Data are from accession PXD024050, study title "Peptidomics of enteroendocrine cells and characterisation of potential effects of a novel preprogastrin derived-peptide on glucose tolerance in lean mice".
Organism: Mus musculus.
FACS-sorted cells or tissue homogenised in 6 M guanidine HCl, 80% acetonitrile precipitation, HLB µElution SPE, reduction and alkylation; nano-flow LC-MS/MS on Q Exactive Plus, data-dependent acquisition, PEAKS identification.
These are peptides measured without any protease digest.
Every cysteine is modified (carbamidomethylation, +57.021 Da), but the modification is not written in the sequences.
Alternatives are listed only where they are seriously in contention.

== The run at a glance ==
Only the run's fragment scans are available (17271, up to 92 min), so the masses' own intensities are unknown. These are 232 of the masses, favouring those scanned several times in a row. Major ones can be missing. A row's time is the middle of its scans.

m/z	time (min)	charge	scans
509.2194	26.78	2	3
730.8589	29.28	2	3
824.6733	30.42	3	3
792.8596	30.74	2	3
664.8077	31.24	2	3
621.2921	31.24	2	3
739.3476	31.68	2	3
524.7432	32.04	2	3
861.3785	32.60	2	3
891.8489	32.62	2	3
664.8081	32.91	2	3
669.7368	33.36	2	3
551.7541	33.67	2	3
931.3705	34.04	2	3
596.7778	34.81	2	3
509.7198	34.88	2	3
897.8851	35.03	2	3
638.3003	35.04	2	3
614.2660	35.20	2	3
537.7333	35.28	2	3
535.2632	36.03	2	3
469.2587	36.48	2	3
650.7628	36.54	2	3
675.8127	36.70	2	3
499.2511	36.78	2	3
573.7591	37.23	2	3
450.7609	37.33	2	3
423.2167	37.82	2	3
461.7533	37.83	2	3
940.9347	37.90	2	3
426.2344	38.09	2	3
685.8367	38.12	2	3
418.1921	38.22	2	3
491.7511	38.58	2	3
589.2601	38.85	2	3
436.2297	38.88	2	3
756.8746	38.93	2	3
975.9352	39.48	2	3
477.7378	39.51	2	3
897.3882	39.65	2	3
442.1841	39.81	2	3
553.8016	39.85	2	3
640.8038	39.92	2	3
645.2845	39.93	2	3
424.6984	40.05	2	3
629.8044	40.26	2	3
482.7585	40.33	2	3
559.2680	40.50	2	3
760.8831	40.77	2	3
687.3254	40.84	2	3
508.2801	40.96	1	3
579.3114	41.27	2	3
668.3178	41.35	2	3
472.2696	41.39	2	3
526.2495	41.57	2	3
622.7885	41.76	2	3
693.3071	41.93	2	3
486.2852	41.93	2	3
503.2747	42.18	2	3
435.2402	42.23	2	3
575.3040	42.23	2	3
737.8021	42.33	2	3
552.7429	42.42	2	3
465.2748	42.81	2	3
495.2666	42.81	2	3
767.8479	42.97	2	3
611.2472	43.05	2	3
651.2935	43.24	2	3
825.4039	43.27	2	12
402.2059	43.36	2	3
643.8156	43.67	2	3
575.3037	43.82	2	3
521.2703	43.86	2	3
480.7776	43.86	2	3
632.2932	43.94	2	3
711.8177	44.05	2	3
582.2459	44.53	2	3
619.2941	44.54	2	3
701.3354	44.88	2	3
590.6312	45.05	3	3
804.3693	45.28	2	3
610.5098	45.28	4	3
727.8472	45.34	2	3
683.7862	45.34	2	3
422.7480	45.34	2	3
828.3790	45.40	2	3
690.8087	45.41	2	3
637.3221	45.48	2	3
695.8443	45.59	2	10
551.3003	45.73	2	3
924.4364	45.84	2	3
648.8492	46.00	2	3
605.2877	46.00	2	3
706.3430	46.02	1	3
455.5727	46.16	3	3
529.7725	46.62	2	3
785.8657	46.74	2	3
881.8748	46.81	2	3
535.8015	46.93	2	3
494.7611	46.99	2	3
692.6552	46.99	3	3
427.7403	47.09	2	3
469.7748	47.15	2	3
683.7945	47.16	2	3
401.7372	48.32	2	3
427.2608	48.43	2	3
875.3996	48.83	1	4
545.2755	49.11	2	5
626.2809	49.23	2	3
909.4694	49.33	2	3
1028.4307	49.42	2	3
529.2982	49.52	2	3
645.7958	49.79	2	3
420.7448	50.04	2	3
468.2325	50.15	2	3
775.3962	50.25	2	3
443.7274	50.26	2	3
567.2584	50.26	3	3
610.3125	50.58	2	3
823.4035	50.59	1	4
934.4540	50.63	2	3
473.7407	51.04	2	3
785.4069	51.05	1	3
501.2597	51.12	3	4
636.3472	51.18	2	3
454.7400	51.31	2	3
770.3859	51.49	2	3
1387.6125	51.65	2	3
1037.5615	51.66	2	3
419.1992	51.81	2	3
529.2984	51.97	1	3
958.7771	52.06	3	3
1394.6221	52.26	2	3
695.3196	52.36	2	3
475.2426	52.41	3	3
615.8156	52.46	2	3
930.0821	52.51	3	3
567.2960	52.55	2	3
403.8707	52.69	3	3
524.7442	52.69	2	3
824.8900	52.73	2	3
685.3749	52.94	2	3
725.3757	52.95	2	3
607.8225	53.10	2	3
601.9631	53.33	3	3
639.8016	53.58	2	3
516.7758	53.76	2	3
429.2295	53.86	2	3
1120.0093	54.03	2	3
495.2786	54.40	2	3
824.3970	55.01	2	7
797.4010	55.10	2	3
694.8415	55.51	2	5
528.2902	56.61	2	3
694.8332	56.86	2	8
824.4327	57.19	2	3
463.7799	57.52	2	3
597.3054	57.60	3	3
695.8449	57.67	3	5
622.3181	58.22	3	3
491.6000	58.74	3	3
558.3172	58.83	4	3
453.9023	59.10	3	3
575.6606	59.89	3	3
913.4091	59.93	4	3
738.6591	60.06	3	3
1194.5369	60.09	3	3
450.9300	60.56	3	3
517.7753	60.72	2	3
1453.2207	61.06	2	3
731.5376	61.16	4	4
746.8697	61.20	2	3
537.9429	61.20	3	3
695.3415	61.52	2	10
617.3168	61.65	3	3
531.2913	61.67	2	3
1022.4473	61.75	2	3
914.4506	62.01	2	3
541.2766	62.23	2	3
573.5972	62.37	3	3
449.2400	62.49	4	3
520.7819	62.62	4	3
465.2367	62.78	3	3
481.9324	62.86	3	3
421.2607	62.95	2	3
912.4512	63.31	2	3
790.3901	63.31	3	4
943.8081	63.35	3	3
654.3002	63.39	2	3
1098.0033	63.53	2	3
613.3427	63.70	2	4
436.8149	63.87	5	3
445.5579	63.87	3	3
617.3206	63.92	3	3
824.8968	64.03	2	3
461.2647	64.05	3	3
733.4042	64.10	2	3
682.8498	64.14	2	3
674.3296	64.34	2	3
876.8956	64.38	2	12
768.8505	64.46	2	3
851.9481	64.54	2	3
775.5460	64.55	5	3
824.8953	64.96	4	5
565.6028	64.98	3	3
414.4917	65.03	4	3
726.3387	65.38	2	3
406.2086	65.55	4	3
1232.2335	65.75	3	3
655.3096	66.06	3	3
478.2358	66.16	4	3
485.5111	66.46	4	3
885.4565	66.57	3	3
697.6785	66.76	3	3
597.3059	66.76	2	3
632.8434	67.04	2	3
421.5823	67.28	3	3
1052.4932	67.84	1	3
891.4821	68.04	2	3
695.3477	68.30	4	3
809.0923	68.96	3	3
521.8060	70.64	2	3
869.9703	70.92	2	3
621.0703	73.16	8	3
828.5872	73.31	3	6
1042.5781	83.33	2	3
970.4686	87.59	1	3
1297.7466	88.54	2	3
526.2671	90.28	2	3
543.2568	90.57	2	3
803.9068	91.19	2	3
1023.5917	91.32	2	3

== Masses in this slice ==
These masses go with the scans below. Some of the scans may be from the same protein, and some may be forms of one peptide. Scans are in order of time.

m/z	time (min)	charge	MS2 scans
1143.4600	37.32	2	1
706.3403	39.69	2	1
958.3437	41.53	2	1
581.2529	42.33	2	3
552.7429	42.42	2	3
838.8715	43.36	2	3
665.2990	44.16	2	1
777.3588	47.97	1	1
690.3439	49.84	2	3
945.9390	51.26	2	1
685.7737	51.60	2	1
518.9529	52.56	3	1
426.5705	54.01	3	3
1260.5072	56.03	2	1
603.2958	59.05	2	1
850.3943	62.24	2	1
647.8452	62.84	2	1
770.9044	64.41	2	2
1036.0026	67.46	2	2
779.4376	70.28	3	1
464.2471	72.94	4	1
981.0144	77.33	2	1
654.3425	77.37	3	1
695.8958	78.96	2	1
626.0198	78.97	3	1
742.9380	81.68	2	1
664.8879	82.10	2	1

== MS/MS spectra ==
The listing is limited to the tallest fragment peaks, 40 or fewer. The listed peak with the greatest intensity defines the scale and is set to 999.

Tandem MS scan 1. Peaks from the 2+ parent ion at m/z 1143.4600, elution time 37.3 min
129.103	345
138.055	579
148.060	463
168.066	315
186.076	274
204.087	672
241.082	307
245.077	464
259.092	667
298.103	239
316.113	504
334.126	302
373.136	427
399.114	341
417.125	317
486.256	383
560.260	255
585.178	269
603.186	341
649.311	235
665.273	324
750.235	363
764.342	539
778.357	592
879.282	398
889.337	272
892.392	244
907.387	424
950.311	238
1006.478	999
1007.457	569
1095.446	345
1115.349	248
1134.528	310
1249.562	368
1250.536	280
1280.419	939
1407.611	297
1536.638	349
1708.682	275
Fragment ions:
mz,ion
148.060,y(1) +E
334.126,y(3) +GE
750.235,y(7)
879.282,y(8) +E
950.311,y(9) +A
1280.419,y(13)
486.256,b(4)
649.311,b(5) +Y
778.357,b(6) +E
907.387,b(7) +E
1006.478,b(8) +V
1134.528,b(10) +GA
1249.562,b(11) +D
1407.611,b(13) +SA
259.092,y(2)-H2O
316.113,y(3)-H2O
245.077,DE internal
373.136,AEGD internal
417.125,EGDD internal
Likeliest peptide: LEKDYEEVGADSAEGDDEGEE 0.99
From: Tubulin alpha-1C chain (Tuba1c, P68373)

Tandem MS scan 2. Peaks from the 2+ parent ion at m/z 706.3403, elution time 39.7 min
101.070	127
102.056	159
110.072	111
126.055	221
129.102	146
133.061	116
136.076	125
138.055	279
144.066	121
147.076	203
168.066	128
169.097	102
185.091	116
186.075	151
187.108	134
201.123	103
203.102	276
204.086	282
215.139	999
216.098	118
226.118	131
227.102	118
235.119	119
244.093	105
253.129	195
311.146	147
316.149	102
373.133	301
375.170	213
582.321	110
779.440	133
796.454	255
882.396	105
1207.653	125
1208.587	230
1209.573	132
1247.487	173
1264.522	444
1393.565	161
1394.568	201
Fragment ions:
mz,ion
215.139,y(2) +PV
796.454,y(8)
373.133,b(4)
779.440,y(8)-NH3
1208.587,y(12)-NH3
102.056,a(1)
244.093,GEG internal
582.321,PASKPT internal
Likeliest peptide: [Acetyl]-SGEGENPASKPTPV 0.60
From: Platelet-activating factor acetylhydrolase IB subunit alpha1 (Pafah1b3, Q61205), if the peptide is right

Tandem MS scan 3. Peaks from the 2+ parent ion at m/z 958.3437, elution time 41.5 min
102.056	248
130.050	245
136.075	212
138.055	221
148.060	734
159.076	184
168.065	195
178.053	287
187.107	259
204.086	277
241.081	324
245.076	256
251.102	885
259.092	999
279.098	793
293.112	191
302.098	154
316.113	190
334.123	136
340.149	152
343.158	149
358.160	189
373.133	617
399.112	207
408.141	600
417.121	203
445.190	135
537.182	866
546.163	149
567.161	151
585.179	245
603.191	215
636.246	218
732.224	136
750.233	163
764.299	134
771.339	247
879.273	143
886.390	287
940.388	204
Against scan 1, the neutral mass is about 370.23 Da lighter. The peaks in common include scan 1's y(1), y(3), y(7) and y(8). Moved by the same mass: that scan's b(8) to 636.246 (b(5) here), b(10) to 764.299 (b(7) here).
Fragment ions:
mz,ion
148.060,y(1) +E
334.123,y(3) +GE
750.233,y(7)
879.273,y(8) +E
279.098,b(2) +DY
408.141,b(3) +E
537.182,b(4) +E
636.246,b(5) +V
764.299,b(7) +GA
130.050,y(1)-H2O
259.092,y(2)-H2O
316.113,y(3)-H2O
732.224,y(7)-H2O
251.102,a(2)
159.076,SA internal
245.076,DE internal
293.112,YE internal
302.098,EGD internal
340.149,EEV-H2O internal
343.158,VGAD internal
358.160,EEV internal
373.133,AEGD internal
417.121,EGDD internal
102.056,Imm-E
136.075,Imm-Y
Likeliest peptide: DYEEVGADSAEGDDEGEE 0.99
From: Tubulin alpha-1C chain (Tuba1c, P68373)

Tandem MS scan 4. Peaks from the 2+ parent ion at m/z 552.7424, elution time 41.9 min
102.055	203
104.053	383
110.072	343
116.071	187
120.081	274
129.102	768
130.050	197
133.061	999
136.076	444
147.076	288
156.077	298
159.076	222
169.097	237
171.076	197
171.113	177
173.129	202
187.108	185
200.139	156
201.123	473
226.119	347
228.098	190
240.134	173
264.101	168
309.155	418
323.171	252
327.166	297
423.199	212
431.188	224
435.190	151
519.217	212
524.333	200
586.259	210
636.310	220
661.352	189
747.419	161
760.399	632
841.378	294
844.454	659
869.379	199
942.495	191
Fragment ions:
mz,ion
133.061,y(1) +N
264.101,y(2) +M
586.259,y(5) +PPQ
519.217,b(5)
841.378,b(8) +PPQ
309.155,NPP internal
323.171,PPQ internal
104.053,Imm-M
136.076,Imm-Y
Likeliest peptide: SPGYNPPQMN 0.90
From: Galectin-4 (Lgals4, Q8K419)

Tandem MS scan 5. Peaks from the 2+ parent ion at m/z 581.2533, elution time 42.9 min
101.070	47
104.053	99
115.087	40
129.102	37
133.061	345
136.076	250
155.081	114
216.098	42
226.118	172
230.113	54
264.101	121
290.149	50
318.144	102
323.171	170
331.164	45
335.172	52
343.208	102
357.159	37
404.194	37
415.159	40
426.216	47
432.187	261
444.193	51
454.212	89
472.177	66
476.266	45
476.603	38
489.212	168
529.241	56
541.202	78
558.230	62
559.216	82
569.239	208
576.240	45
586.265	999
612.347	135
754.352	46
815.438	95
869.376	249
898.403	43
Against scan 4, the neutral mass is about 57.02 Da heavier. Recurring here: scan 4's y(1), y(2) and y(5). Moved by the same mass: that scan's b(5) to 576.240 (b(6) here), b(8) to 898.403 (b(9) here).
Fragment ions:
mz,ion
133.061,y(1) +N
264.101,y(2) +M
489.212,y(4) +PQ
586.265,y(5) +P
576.240,b(6)
898.403,b(9) +PPQ
569.239,y(5)-NH3
558.230,b(6)-H2O
559.216,b(6)-NH3
155.081,PG internal
226.118,PQ internal
318.144,PGY internal
323.171,PPQ internal
357.159,PQM internal
432.187,PGYN internal
454.212,PPQM internal
529.241,PGYNP internal
101.070,Imm-Q
104.053,Imm-M
136.076,Imm-Y
Likeliest peptide: GSPGYNPPQMN 0.90
From: Galectin-4 (Lgals4, Q8K419)

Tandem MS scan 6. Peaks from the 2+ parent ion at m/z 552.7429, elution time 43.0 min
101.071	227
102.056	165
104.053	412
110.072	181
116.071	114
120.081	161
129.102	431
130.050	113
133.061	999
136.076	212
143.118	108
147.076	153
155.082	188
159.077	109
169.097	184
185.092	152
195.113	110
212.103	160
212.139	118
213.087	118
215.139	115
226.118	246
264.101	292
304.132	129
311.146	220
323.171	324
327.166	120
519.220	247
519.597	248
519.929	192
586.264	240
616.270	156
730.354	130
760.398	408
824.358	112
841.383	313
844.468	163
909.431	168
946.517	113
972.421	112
Same precursor as scan 4. The peaks in common include that scan's b(5), b(8), y(1), y(2) and y(5).
Fragment ions:
mz,ion
133.061,y(1) +N
264.101,y(2) +M
586.264,y(5) +PPQ
185.092,b(2) +SP
519.220,b(5) +GYN
616.270,b(6) +P
841.383,b(8) +PQ
972.421,b(9) +M
824.358,b(8)-NH3
323.171,PPQ internal
101.071,Imm-Q
104.053,Imm-M
136.076,Imm-Y
Likeliest peptide: SPGYNPPQMN 0.99
From: Galectin-4 (Lgals4, Q8K419)

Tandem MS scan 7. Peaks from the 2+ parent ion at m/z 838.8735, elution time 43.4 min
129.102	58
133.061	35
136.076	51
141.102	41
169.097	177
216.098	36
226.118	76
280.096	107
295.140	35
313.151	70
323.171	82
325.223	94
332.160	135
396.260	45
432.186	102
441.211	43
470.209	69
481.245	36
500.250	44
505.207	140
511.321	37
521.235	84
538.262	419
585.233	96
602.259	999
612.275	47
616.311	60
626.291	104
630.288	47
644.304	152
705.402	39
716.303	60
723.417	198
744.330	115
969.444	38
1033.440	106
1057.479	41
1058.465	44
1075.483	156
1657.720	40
Fragment ions:
mz,ion
133.061,y(1) +N
280.096,y(2) +M[Oxidation]
505.207,y(4) +PQ
602.259,y(5) +P
716.303,y(6) +N
1033.440,y(9) +PGY
169.097,b(2) +PA
332.160,b(3) +Y
500.250,b(5) +PA
644.304,b(7) +GS
1075.483,b(11)
216.098,y(2)-CH4SO
441.211,y(4)-CH4SO
538.262,y(5)-CH4SO
585.233,y(5)-NH3
969.444,y(9)-CH4SO
626.291,b(7)-H2O
1057.479,b(11)-H2O
1058.465,b(11)-NH3
141.102,a(2)
616.311,a(7)
226.118,PQ internal
313.151,PAGS internal
323.171,PPQ internal
432.186,PGYN internal
470.209,PPQM[Oxidation] internal
136.076,Imm-Y
Likeliest peptide: PAYPAGSPGYNPPQM[Oxidation]N 0.99
From: Galectin-4 (Lgals4, Q8K419)

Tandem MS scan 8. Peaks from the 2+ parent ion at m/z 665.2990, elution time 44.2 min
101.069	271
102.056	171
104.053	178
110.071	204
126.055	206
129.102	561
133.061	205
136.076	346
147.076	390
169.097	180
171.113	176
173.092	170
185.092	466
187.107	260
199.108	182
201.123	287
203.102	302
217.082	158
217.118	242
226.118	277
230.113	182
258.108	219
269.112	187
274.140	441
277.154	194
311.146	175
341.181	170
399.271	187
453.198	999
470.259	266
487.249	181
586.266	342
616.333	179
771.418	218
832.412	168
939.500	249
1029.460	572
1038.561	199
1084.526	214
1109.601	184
Fragment ions:
mz,ion
133.061,y(1) +N
586.266,y(5)
169.097,b(2) +PA
226.118,b(3) +G
101.069,Imm-Q
104.053,Imm-M
136.076,Imm-Y
Likeliest peptide: PAGSPGYNPPQMN 0.90
From: Galectin-4 (Lgals4, Q8K419)

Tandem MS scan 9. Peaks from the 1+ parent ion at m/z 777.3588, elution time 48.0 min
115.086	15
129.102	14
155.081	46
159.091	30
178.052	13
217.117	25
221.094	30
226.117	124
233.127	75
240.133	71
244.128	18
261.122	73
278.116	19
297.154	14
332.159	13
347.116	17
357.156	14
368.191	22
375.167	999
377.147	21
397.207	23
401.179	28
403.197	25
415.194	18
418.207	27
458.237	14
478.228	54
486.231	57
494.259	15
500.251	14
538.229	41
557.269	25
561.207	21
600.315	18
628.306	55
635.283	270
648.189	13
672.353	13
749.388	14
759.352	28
Fragment ions:
mz,ion
221.094,y(2) +AM
278.116,y(3) +G
375.167,y(4) +P
538.229,y(5) +Y
635.283,y(6) +P
240.133,b(3) +AAP
403.197,b(4) +Y
500.251,b(5) +P
557.269,b(6) +G
628.306,b(7) +A
357.156,y(4)-H2O
115.086,a(2)
600.315,a(7)
759.352,prec-H2O
155.081,PG internal
226.117,PGA internal
233.127,PY-CO internal
261.122,PY internal
332.159,APY internal
415.194,PYPG internal
486.231,PYPGA internal
Likeliest peptide: AAPYPGAM 0.98
From: Galectin-4 (Lgals4, Q8K419)

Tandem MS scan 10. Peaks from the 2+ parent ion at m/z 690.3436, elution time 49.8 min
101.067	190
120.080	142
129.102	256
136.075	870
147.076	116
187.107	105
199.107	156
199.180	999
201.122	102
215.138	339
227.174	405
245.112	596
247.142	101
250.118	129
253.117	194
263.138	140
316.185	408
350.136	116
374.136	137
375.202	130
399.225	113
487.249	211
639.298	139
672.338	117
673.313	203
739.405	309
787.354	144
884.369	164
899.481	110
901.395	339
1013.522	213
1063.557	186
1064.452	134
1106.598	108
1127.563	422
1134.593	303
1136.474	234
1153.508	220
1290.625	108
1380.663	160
Fragment ions:
mz,ion
253.117,y(2) +YA
1153.508,y(11)
227.174,b(2) +LI
899.481,b(9)
1013.522,b(10) +N
1127.563,b(11) +N
1290.625,b(12) +Y
350.136,y(3)-NH3
1136.474,y(11)-NH3
199.180,a(2)
215.138,IT internal
136.075,Imm-Y
Likeliest peptide: LITGKEDAANNYA 0.90
From: Tubulin alpha-1C chain (Tuba1c, P68373) (or a close relative)

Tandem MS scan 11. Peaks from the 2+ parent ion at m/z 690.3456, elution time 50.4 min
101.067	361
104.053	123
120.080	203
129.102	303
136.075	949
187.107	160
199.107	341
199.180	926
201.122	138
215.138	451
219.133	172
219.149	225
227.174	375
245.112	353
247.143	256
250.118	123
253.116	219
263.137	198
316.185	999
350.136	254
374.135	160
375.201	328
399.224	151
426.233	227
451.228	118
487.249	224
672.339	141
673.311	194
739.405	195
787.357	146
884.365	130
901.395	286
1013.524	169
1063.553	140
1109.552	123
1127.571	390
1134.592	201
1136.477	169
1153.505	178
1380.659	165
The same precursor as scan 10. The peaks in common include scan 10's b(2), b(10), b(11), y(2) and y(11).
Fragment ions:
mz,ion
253.116,y(2) +YA
1153.505,y(11)
227.174,b(2) +LI
1013.524,b(10)
1127.571,b(11) +N
350.136,y(3)-NH3
1136.477,y(11)-NH3
739.405,b(7)-H2O
1109.552,b(11)-H2O
199.180,a(2)
136.075,Imm-Y
Likeliest peptide: LITGKEDAANNYA 0.90
From: Tubulin alpha-1C chain (Tuba1c, P68373) (or a close relative)

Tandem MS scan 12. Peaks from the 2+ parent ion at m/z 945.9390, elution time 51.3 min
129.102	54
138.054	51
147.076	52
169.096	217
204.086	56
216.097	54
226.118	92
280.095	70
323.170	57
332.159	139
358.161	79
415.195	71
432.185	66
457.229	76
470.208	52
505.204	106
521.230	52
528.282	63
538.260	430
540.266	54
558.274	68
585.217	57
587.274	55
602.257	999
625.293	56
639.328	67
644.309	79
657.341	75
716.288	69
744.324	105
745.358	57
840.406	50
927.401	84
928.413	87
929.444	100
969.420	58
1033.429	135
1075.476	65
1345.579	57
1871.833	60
Against scan 7, this peptide measures about 214.13 Da heavier. The peaks in common include scan 7's y(2), y(4), y(5) and y(9).
Fragment ions:
mz,ion
280.095,y(2) +M[Oxidation]N
505.204,y(4) +PQ
602.257,y(5) +P
1033.429,y(9)
1345.579,y(13)
216.097,y(2)-CH4SO
538.260,y(5)-CH4SO
528.282,b(5)-H2O
226.118,PAG internal
323.170,PPQ internal
332.159,PAY internal
432.185,PGYN internal
470.208,PPQM[Oxidation] internal
Likeliest peptide: TIPAYPAGSPGYNPPQM[Oxidation]N 0.90
From: Galectin-4 (Lgals4, Q8K419)

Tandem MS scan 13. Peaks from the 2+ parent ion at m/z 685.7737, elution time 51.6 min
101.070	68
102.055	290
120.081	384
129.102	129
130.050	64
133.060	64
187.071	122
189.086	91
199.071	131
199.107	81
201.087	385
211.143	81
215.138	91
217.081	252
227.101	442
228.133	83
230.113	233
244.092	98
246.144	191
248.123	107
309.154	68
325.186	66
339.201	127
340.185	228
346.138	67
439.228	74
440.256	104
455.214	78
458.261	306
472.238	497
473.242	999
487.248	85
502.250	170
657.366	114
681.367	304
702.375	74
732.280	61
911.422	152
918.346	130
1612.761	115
Fragment ions:
mz,ion
732.280,b(7)
918.346,b(9) +GE
201.087,y(2)-H2O
129.102,a(2)
102.055,Imm-E
120.081,Imm-F
Likeliest peptide: VGEGMEEGEFSEA 0.60
From: Tubulin alpha-1C chain (Tuba1c, P68373) (or a close relative), if the peptide is right

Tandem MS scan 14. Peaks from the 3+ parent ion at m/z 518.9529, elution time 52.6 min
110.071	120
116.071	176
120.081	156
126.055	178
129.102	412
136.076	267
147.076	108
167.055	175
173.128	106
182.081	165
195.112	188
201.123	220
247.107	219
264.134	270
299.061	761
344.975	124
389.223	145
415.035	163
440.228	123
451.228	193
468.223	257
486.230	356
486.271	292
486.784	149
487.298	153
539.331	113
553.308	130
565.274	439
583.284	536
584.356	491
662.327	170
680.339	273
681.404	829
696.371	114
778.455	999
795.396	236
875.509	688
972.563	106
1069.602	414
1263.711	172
Fragment ions:
mz,ion
487.298,y(4)
584.356,y(5) +P
681.404,y(6) +P
778.455,y(7) +P
875.509,y(8) +P
972.563,y(9) +P
486.784,y(9)^2+
1069.602,y(10) +P
1263.711,y(12) +PP
486.230,b(4)
583.284,b(5) +P
680.339,b(6) +P
129.102,y(1)-H2O
468.223,b(4)-H2O
565.274,b(5)-H2O
662.327,b(6)-H2O
264.134,a(2)
195.112,PP internal
486.271,PPPPP internal
136.076,Imm-Y
Likeliest peptide: QYPPPPPPPPPSRK 0.99
From: Probable ATP-dependent RNA helicase DDX17 (Ddx17, Q501J6)

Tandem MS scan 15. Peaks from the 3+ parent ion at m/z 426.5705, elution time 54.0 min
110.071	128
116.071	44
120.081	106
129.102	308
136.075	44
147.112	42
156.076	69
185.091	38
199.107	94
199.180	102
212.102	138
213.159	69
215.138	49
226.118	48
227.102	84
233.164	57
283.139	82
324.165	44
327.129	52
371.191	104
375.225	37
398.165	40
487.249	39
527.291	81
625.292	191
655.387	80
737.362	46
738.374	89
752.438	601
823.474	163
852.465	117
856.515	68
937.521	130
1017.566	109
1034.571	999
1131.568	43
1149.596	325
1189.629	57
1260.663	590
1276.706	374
Fragment ions:
mz,ion
371.191,y(4)
527.291,y(5) +R
655.387,y(6) +K
752.438,y(7) +P
823.474,y(8) +A
937.521,y(9) +N
1034.571,y(10) +P
1149.596,y(11) +D
226.118,b(2)-H2O
227.102,b(2)-NH3
185.091,PS internal
212.102,PN internal
283.139,PNA internal
327.129,DPN internal
398.165,DPNA internal
Likeliest peptide: KDPNAPKRPPSA 0.99
From: High mobility group protein B1 (Hmgb1, P63158) (or a close relative)

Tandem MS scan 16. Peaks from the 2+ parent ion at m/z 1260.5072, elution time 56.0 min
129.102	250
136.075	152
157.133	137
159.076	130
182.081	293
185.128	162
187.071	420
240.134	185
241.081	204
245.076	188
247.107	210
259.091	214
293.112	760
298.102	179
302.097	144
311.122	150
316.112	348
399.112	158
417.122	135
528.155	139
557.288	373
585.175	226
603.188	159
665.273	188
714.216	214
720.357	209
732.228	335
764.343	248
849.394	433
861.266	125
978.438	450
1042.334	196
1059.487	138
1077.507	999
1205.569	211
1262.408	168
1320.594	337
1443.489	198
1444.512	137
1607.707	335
Fragment ions:
mz,ion
182.081,y(1) +Y
311.122,y(2) +E
1042.334,y(9)
1443.489,y(14)
185.128,b(2) +AL
557.288,b(5) +EKD
720.357,b(6) +Y
849.394,b(7) +E
978.438,b(8) +E
1077.507,b(9) +V
1205.569,b(11) +GA
1320.594,b(12) +D
1607.707,b(15) +SAE
293.112,y(2)-H2O
1059.487,b(9)-H2O
157.133,a(2)
159.076,SA internal
187.071,AD internal
241.081,EE-H2O internal
245.076,DE internal
259.091,EE internal
298.102,EGE-H2O internal
302.097,EGD internal
316.112,EGE internal
417.122,EGDD internal
136.075,Imm-Y
Likeliest peptide: ALEKDYEEVGADSAEGDDEGEEY 0.99
From: Tubulin alpha-1C chain (Tuba1c, P68373)

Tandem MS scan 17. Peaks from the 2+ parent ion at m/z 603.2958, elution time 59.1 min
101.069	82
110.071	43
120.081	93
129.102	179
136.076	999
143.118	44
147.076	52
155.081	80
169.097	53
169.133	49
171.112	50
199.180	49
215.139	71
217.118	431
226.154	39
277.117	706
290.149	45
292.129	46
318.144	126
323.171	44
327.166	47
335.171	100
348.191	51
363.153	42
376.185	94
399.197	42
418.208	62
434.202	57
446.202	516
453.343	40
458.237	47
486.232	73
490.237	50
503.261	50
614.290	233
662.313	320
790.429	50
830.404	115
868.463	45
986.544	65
Fragment ions:
mz,ion
217.118,y(2) +PT
662.313,y(6)
830.404,y(8) +PA
277.117,b(2) +[Acetyl]-AY
376.185,b(3) +V
327.166,y(3)-H2O
348.191,a(3)
155.081,PG internal
169.097,PA internal
292.129,YQ internal
318.144,PGY internal
323.171,PAPG internal
446.202,PGYQ internal
486.232,PAPGY internal
614.290,PAPGYQ internal
136.076,Imm-Y
Likeliest peptide: [Acetyl]-AYVPAPGYQPT 0.90
From: Galectin-4 (Lgals4, Q8K419) (or a close relative)

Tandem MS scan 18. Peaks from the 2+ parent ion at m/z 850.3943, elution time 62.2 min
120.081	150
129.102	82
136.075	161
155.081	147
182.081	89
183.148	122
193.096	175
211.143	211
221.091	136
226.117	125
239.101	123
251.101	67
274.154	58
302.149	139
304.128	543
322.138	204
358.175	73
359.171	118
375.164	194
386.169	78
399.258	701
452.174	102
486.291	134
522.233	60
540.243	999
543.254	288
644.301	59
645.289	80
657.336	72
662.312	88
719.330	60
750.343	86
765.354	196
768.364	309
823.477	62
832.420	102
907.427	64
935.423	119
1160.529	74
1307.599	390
Fragment ions:
mz,ion
182.081,y(1) +Y
239.101,y(2) +G
386.169,y(3) +F
540.243,y(5) +PG
765.354,y(7) +PQ
1307.599,y(12)
221.091,b(2) +GY
322.138,b(3) +T
750.343,b(7)
935.423,b(9) +GQ
1160.529,b(11) +PQ
304.128,b(3)-H2O
375.164,b(4)-H2O
193.096,a(2)
907.427,a(9)
155.081,PG internal
226.117,QP internal
302.149,PGF internal
358.175,PPY internal
359.171,PGFG internal
543.254,PPYGQ internal
120.081,Imm-F
136.075,Imm-Y
Likeliest peptide: GYTAPPYGQPQPGFGY 0.99
From: Clathrin heavy chain 1 (Cltc, Q68FD5)

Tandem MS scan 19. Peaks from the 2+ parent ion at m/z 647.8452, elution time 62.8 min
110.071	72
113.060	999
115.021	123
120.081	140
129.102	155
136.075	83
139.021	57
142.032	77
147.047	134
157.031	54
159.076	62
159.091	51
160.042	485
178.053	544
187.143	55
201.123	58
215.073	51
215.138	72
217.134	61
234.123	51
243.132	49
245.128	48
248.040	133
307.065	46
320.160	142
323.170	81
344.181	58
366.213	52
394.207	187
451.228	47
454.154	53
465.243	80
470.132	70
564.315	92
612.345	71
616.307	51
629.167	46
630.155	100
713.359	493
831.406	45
Fragment ions:
mz,ion
320.160,y(3) +PFG
616.307,y(6) +PQA
713.359,y(7) +P
394.207,b(5)-H2O
465.243,b(6)-H2O
564.315,b(7)-H2O
323.170,PPQ internal
120.081,Imm-F
Likeliest peptide: AGPSVAVPPQAPFG 0.60
From: Clathrin heavy chain 1 (Cltc, Q68FD5), if the peptide is right

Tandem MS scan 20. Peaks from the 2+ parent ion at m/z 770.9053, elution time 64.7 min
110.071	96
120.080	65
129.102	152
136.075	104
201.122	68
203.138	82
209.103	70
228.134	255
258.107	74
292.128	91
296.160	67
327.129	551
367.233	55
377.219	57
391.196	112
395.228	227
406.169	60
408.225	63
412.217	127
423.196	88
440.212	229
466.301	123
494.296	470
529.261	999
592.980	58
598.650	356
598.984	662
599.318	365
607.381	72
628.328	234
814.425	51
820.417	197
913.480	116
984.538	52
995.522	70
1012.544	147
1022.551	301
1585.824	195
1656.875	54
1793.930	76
Fragment ions:
mz,ion
203.138,y(2) +LA
529.261,y(6)
628.328,y(7) +V
1022.551,y(11)
228.134,b(2) +IN
391.196,b(3) +Y
913.480,b(8)
1012.544,b(9) +V
995.522,b(9)-NH3
296.160,PPT internal
327.129,PGGD internal
395.228,PPTV internal
406.169,NYQ internal
440.212,PGGDL internal
494.296,PPTVV internal
136.075,Imm-Y
Likeliest peptide: INYQPPTVVPGGDLA 0.99
From: Tubulin alpha-1C chain (Tuba1c, P68373) (or a close relative)

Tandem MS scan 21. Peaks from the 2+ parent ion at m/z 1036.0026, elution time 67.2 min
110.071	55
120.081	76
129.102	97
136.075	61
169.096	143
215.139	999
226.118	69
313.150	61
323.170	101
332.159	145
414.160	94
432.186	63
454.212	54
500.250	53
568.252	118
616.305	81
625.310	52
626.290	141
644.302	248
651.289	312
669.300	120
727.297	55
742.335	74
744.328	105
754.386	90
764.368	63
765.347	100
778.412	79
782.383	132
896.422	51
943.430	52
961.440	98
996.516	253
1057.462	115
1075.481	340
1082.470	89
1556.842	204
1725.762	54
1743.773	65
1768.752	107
Relative to scan 7, the neutral mass is about 394.26 Da heavier. The peaks in common include that scan's b(2), b(3), b(5), b(7) and b(11). Moved by the same mass: scan 7's y(5) to 996.516 (y(9) here).
Fragment ions:
mz,ion
215.139,y(2) +PV
996.516,y(9)
169.096,b(2) +PA
332.159,b(3) +Y
500.250,b(5) +PA
644.302,b(7) +GS
961.440,b(10) +PGY
1075.481,b(11) +N
1743.773,b(17)
626.290,b(7)-H2O
943.430,b(10)-H2O
1057.462,b(11)-H2O
1725.762,b(17)-H2O
616.305,a(7)
226.118,PQ internal
313.150,PAGS internal
323.170,PPQ internal
432.186,PGYN internal
454.212,PPQM internal
568.252,PPQMN internal
669.300,PPQMNT internal
136.075,Imm-Y
Likeliest peptide: PAYPAGSPGYNPPQMNTLPV 0.90
From: Galectin-4 (Lgals4, Q8K419)

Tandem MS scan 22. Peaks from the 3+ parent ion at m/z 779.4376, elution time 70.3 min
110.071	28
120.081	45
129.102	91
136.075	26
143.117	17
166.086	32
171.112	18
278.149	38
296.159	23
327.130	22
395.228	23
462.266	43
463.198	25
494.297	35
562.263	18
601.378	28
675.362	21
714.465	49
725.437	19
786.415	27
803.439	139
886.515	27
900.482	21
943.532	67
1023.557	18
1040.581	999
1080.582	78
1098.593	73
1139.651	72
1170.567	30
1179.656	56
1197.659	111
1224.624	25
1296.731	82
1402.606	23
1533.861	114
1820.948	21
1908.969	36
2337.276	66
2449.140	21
Fragment ions:
mz,ion
601.378,y(5)
714.465,y(6) +L
886.515,y(8) +GD
943.532,y(9) +G
1040.581,y(10) +P
1139.651,y(11) +V
1533.861,y(15)
803.439,b(7)
900.482,b(8) +P
1098.593,b(10) +PT
1197.659,b(11) +V
1296.731,b(12) +V
1023.557,y(10)-NH3
786.415,b(7)-NH3
1080.582,b(10)-H2O
1179.656,b(11)-H2O
143.117,GI-CO internal
171.112,GI internal
278.149,PPT-H2O internal
296.159,PPT internal
327.130,PGGD internal
395.228,PPTV internal
494.297,PPTVV internal
136.075,Imm-Y
Likeliest peptide: KVGINYQPPTVVPGGDLAKVQR 0.90
From: Tubulin alpha-1C chain (Tuba1c, P68373) (or a close relative)

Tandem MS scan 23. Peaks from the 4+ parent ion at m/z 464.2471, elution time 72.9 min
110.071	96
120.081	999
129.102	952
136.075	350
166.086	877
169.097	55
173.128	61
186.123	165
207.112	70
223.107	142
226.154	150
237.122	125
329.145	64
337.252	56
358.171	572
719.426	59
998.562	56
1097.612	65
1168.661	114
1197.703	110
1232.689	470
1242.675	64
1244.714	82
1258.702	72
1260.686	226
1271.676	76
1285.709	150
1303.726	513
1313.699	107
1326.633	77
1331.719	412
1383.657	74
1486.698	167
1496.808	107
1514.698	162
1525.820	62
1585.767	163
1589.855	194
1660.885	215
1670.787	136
Fragment ions:
mz,ion
166.086,y(1) +F
237.122,y(2) +A
1496.808,y(13)
186.123,b(2) +GK
358.171,b(4) +GD
169.097,b(2)-NH3
120.081,Imm-F
136.075,Imm-Y
Likeliest peptide: GKGDPKKPRGKMSSYAF 0.90
From: High mobility group protein B1 (Hmgb1, P63158)

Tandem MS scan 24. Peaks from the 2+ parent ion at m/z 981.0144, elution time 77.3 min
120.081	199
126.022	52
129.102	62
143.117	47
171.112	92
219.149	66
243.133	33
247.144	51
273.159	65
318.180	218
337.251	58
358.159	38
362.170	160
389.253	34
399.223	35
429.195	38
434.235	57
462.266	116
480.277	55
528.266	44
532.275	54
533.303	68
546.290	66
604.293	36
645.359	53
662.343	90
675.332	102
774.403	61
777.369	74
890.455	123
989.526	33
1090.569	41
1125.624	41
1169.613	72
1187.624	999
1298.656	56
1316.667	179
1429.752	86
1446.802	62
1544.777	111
Fragment ions:
mz,ion
434.235,y(4)
533.303,y(5) +V
662.343,y(6) +E
777.369,y(7) +D
890.455,y(8) +I
989.526,y(9) +V
1090.569,y(10) +T
1187.624,y(11) +P
1316.667,y(12) +E
1429.752,y(13) +L
1544.777,y(14) +D
171.112,b(2) +AV
318.180,b(3) +F
532.275,b(5) +VD
645.359,b(6) +L
774.403,b(7) +E
1169.613,y(11)-H2O
1298.656,y(12)-H2O
143.117,a(2)
219.149,VF-CO internal
243.133,LE internal
247.144,VF internal
358.159,DLE internal
362.170,FVD internal
120.081,Imm-F
Likeliest peptide: AVFVDLEPTVIDEVRTGT 0.99
From: Tubulin alpha-1C chain (Tuba1c, P68373) (or a close relative)

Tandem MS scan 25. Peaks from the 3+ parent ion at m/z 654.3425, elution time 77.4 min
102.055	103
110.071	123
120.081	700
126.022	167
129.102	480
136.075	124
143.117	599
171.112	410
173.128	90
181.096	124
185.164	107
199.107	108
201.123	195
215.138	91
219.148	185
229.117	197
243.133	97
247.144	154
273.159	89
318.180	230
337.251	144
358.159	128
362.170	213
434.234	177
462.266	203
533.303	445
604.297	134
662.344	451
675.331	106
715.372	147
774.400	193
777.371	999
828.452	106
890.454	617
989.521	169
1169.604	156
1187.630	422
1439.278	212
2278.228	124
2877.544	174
Same neutral mass as scan 24, at another charge and at about the same time. The peaks in common include scan 24's b(7), y(4), y(5), y(6), y(7), y(8), y(9) and y(11).
Fragment ions:
mz,ion
434.234,y(4)
533.303,y(5) +V
662.344,y(6) +E
777.371,y(7) +D
890.454,y(8) +I
989.521,y(9) +V
1187.630,y(11) +PT
715.372,y(13)^2+ +LE
171.112,b(2) +AV
318.180,b(3) +F
774.400,b(7)
102.055,y(1)-H2O
1169.604,y(11)-H2O
143.117,a(2)
173.128,TV-CO internal
181.096,PT-H2O internal
199.107,PT internal
201.123,TV internal
215.138,LE-CO internal
219.148,VF-CO internal
229.117,DL internal
243.133,LE internal
247.144,VF internal
358.159,DLE internal
362.170,FVD internal
120.081,Imm-F
Likeliest peptide: AVFVDLEPTVIDEVRTGT 0.90
From: Tubulin alpha-1C chain (Tuba1c, P68373) (or a close relative)

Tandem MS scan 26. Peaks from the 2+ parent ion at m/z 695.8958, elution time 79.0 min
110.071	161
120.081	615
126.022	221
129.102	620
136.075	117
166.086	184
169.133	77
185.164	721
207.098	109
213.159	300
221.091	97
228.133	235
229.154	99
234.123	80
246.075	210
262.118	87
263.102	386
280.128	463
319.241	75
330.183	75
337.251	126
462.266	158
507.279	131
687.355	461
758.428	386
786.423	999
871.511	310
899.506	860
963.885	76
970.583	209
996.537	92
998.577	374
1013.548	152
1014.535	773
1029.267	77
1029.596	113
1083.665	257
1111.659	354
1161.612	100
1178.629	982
Fragment ions:
mz,ion
166.086,y(1) +F
280.128,y(2) +N
1178.629,y(10)
213.159,b(2) +VL
899.506,b(8)
998.577,b(9) +V
1111.659,b(10) +I
262.118,y(2)-H2O
263.102,y(2)-NH3
1161.612,y(10)-NH3
185.164,a(2)
871.511,a(8)
970.583,a(9)
1083.665,a(10)
228.133,IN internal
687.355,PTARNF internal
120.081,Imm-F
Likeliest peptide: VLPTARNFVINF 0.90
From: Galectin-4 (Lgals4, Q8K419)

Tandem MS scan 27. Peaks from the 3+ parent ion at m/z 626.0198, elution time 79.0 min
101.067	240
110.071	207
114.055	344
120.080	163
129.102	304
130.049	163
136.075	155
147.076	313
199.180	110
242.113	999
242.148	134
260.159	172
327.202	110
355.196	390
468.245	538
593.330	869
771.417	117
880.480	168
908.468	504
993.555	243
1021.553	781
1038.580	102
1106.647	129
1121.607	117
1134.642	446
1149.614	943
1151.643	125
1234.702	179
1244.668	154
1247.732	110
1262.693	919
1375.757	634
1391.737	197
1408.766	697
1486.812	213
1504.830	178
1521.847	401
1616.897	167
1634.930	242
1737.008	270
Fragment ions:
mz,ion
147.076,y(1) +Q
260.159,y(2) +L
1408.766,y(11)
1521.847,y(12) +L
1634.930,y(13) +I
114.055,b(1) +[Acetyl]-A
242.113,b(2) +Q
355.196,b(3) +I
1616.897,b(13)
130.049,y(1)-NH3
242.148,y(2)-H2O
1391.737,y(11)-NH3
1504.830,y(12)-NH3
327.202,a(3)
771.417,PIRFQE internal
110.071,Imm-H
120.080,Imm-F
Likeliest peptide: [Acetyl]-AQILPIRFQEHLQLQ 0.99
From: Clathrin heavy chain 1 (Cltc, Q68FD5)

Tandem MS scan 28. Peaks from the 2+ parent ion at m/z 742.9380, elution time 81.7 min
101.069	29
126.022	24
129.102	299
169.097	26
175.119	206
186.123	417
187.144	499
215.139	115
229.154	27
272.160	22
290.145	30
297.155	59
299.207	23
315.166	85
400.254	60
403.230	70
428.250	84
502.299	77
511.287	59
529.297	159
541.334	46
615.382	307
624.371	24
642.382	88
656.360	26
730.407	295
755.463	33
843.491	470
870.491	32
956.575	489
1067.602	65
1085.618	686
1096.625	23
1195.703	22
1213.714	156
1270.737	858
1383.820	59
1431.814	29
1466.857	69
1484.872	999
Fragment ions:
mz,ion
175.119,y(1) +R
290.145,y(2) +D
403.230,y(3) +L
502.299,y(4) +V
615.382,y(5) +L
730.407,y(6) +D
843.491,y(7) +I
956.575,y(8) +I
1085.618,y(9) +E
1213.714,y(10) +K
1270.737,y(11) +G
1383.820,y(12) +I
215.139,b(2) +TI
272.160,b(3) +G
400.254,b(4) +K
529.297,b(5) +E
642.382,b(6) +I
755.463,b(7) +I
870.491,b(8) +D
1067.602,y(9)-H2O
1195.703,y(10)-H2O
511.287,b(5)-H2O
624.371,b(6)-H2O
187.144,a(2)
1484.872,prec
186.123,GK internal
297.155,GKE-H2O internal
299.207,IGK internal
315.166,GKE internal
428.250,IGKE internal
Likeliest peptide: TIGKEIIDLVLDR 0.99
From: Tubulin alpha-1C chain (Tuba1c, P68373) (or a close relative)

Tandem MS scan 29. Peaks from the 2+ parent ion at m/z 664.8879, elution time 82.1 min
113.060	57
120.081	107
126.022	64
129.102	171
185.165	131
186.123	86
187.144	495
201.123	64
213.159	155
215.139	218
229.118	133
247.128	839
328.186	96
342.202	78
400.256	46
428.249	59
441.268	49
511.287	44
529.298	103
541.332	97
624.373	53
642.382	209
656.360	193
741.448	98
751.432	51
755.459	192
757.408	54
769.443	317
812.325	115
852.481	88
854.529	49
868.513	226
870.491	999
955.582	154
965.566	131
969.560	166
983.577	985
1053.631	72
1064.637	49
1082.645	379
Compared with scan 28, this peptide measures about 156.10 Da lighter. Recurring here: that scan's b(2), b(4), b(5), b(6), b(7) and b(8). Shifted by that mass: scan 28's y(3) to 247.128 (y(2) here).
Fragment ions:
mz,ion
247.128,y(2) +LD
215.139,b(2) +TI
400.256,b(4) +GK
529.298,b(5) +E
642.382,b(6) +I
755.459,b(7) +I
870.491,b(8) +D
983.577,b(9) +L
1082.645,b(10) +V
229.118,y(2)-H2O
328.186,y(3)-H2O
441.268,y(4)-H2O
511.287,b(5)-H2O
624.373,b(6)-H2O
852.481,b(8)-H2O
965.566,b(9)-H2O
1064.637,b(10)-H2O
187.144,a(2)
955.582,a(9)
185.165,LV-CO internal
186.123,GK internal
213.159,LV internal
342.202,IID internal
428.249,IGKE internal
Likeliest peptide: TIGKEIIDLVLD 0.99
From: Tubulin alpha-1C chain (Tuba1c, P68373) (or a close relative)

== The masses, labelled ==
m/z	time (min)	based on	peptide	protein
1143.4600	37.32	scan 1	LEKDYEEVGADSAEGDDEGEE	Tuba1c
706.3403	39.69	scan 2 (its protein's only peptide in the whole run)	[Acetyl]-SGEGENPASKPTPV (uncertain)	Pafah1b3, if the peptide is right (rests on one peptide)
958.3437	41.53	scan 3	DYEEVGADSAEGDDEGEE	Tuba1c
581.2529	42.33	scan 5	GSPGYNPPQMN	Lgals4
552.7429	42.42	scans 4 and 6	SPGYNPPQMN	Lgals4
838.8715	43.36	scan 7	PAYPAGSPGYNPPQM[Oxidation]N	Lgals4
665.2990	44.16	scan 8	PAGSPGYNPPQMN	Lgals4
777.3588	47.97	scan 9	AAPYPGAM	Lgals4
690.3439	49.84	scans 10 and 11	LITGKEDAANNYA	Tuba1c (or a close relative)
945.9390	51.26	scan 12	TIPAYPAGSPGYNPPQM[Oxidation]N	Lgals4
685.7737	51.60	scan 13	VGEGMEEGEFSEA (uncertain)	Tuba1c (or a close relative), if the peptide is right
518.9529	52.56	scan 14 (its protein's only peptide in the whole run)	QYPPPPPPPPPSRK	Ddx17 (rests on one peptide)
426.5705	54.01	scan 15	KDPNAPKRPPSA	Hmgb1 (or a close relative)
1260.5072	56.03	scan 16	ALEKDYEEVGADSAEGDDEGEEY	Tuba1c
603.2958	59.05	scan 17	[Acetyl]-AYVPAPGYQPT	Lgals4 (or a close relative)
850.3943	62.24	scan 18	GYTAPPYGQPQPGFGY	Cltc
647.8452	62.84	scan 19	AGPSVAVPPQAPFG (uncertain)	Cltc, if the peptide is right
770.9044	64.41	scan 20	INYQPPTVVPGGDLA	Tuba1c (or a close relative)
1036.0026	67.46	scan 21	PAYPAGSPGYNPPQMNTLPV	Lgals4
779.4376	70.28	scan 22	KVGINYQPPTVVPGGDLAKVQR	Tuba1c (or a close relative)
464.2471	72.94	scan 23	GKGDPKKPRGKMSSYAF	Hmgb1
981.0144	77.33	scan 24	AVFVDLEPTVIDEVRTGT	Tuba1c (or a close relative)
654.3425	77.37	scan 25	AVFVDLEPTVIDEVRTGT	Tuba1c (or a close relative)
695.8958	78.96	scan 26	VLPTARNFVINF	Lgals4
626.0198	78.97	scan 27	[Acetyl]-AQILPIRFQEHLQLQ	Cltc
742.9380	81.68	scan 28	TIGKEIIDLVLDR	Tuba1c (or a close relative)
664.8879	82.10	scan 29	TIGKEIIDLVLD	Tuba1c (or a close relative)

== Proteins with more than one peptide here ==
- Scans 1, 3, 10, 11, 16, 20, 22, 24, 25, 28 and 29: 9 peptides of Tubulin alpha-1C chain (Tuba1c, P68373). These scans cover residues 65-82, 92-104, 109-121, 352-373 and 427-449 of its 449 residues. 6 of the peptides could also come from a close relative. Scan 13 may belong here too.
- Scans 4, 5, 6, 7, 8, 9, 12, 17, 21 and 26: 9 peptides of Galectin-4 (Lgals4, Q8K419). These scans cover residues 2-12, 156-185 and 218-229 of its 326 residues. 1 of the peptides could also come from a close relative.
- Scans 15 and 23: 2 peptides of High mobility group protein B1 (Hmgb1, P63158). These scans cover residues 2-18 and 90-101 of its 215 residues. 1 of the peptides could also come from a close relative.
- Scans 18 and 27: 2 peptides of Clathrin heavy chain 1 (Cltc, Q68FD5). These scans cover residues 2-16 and 1658-1673 of its 1675 residues. Scan 19 may belong here too.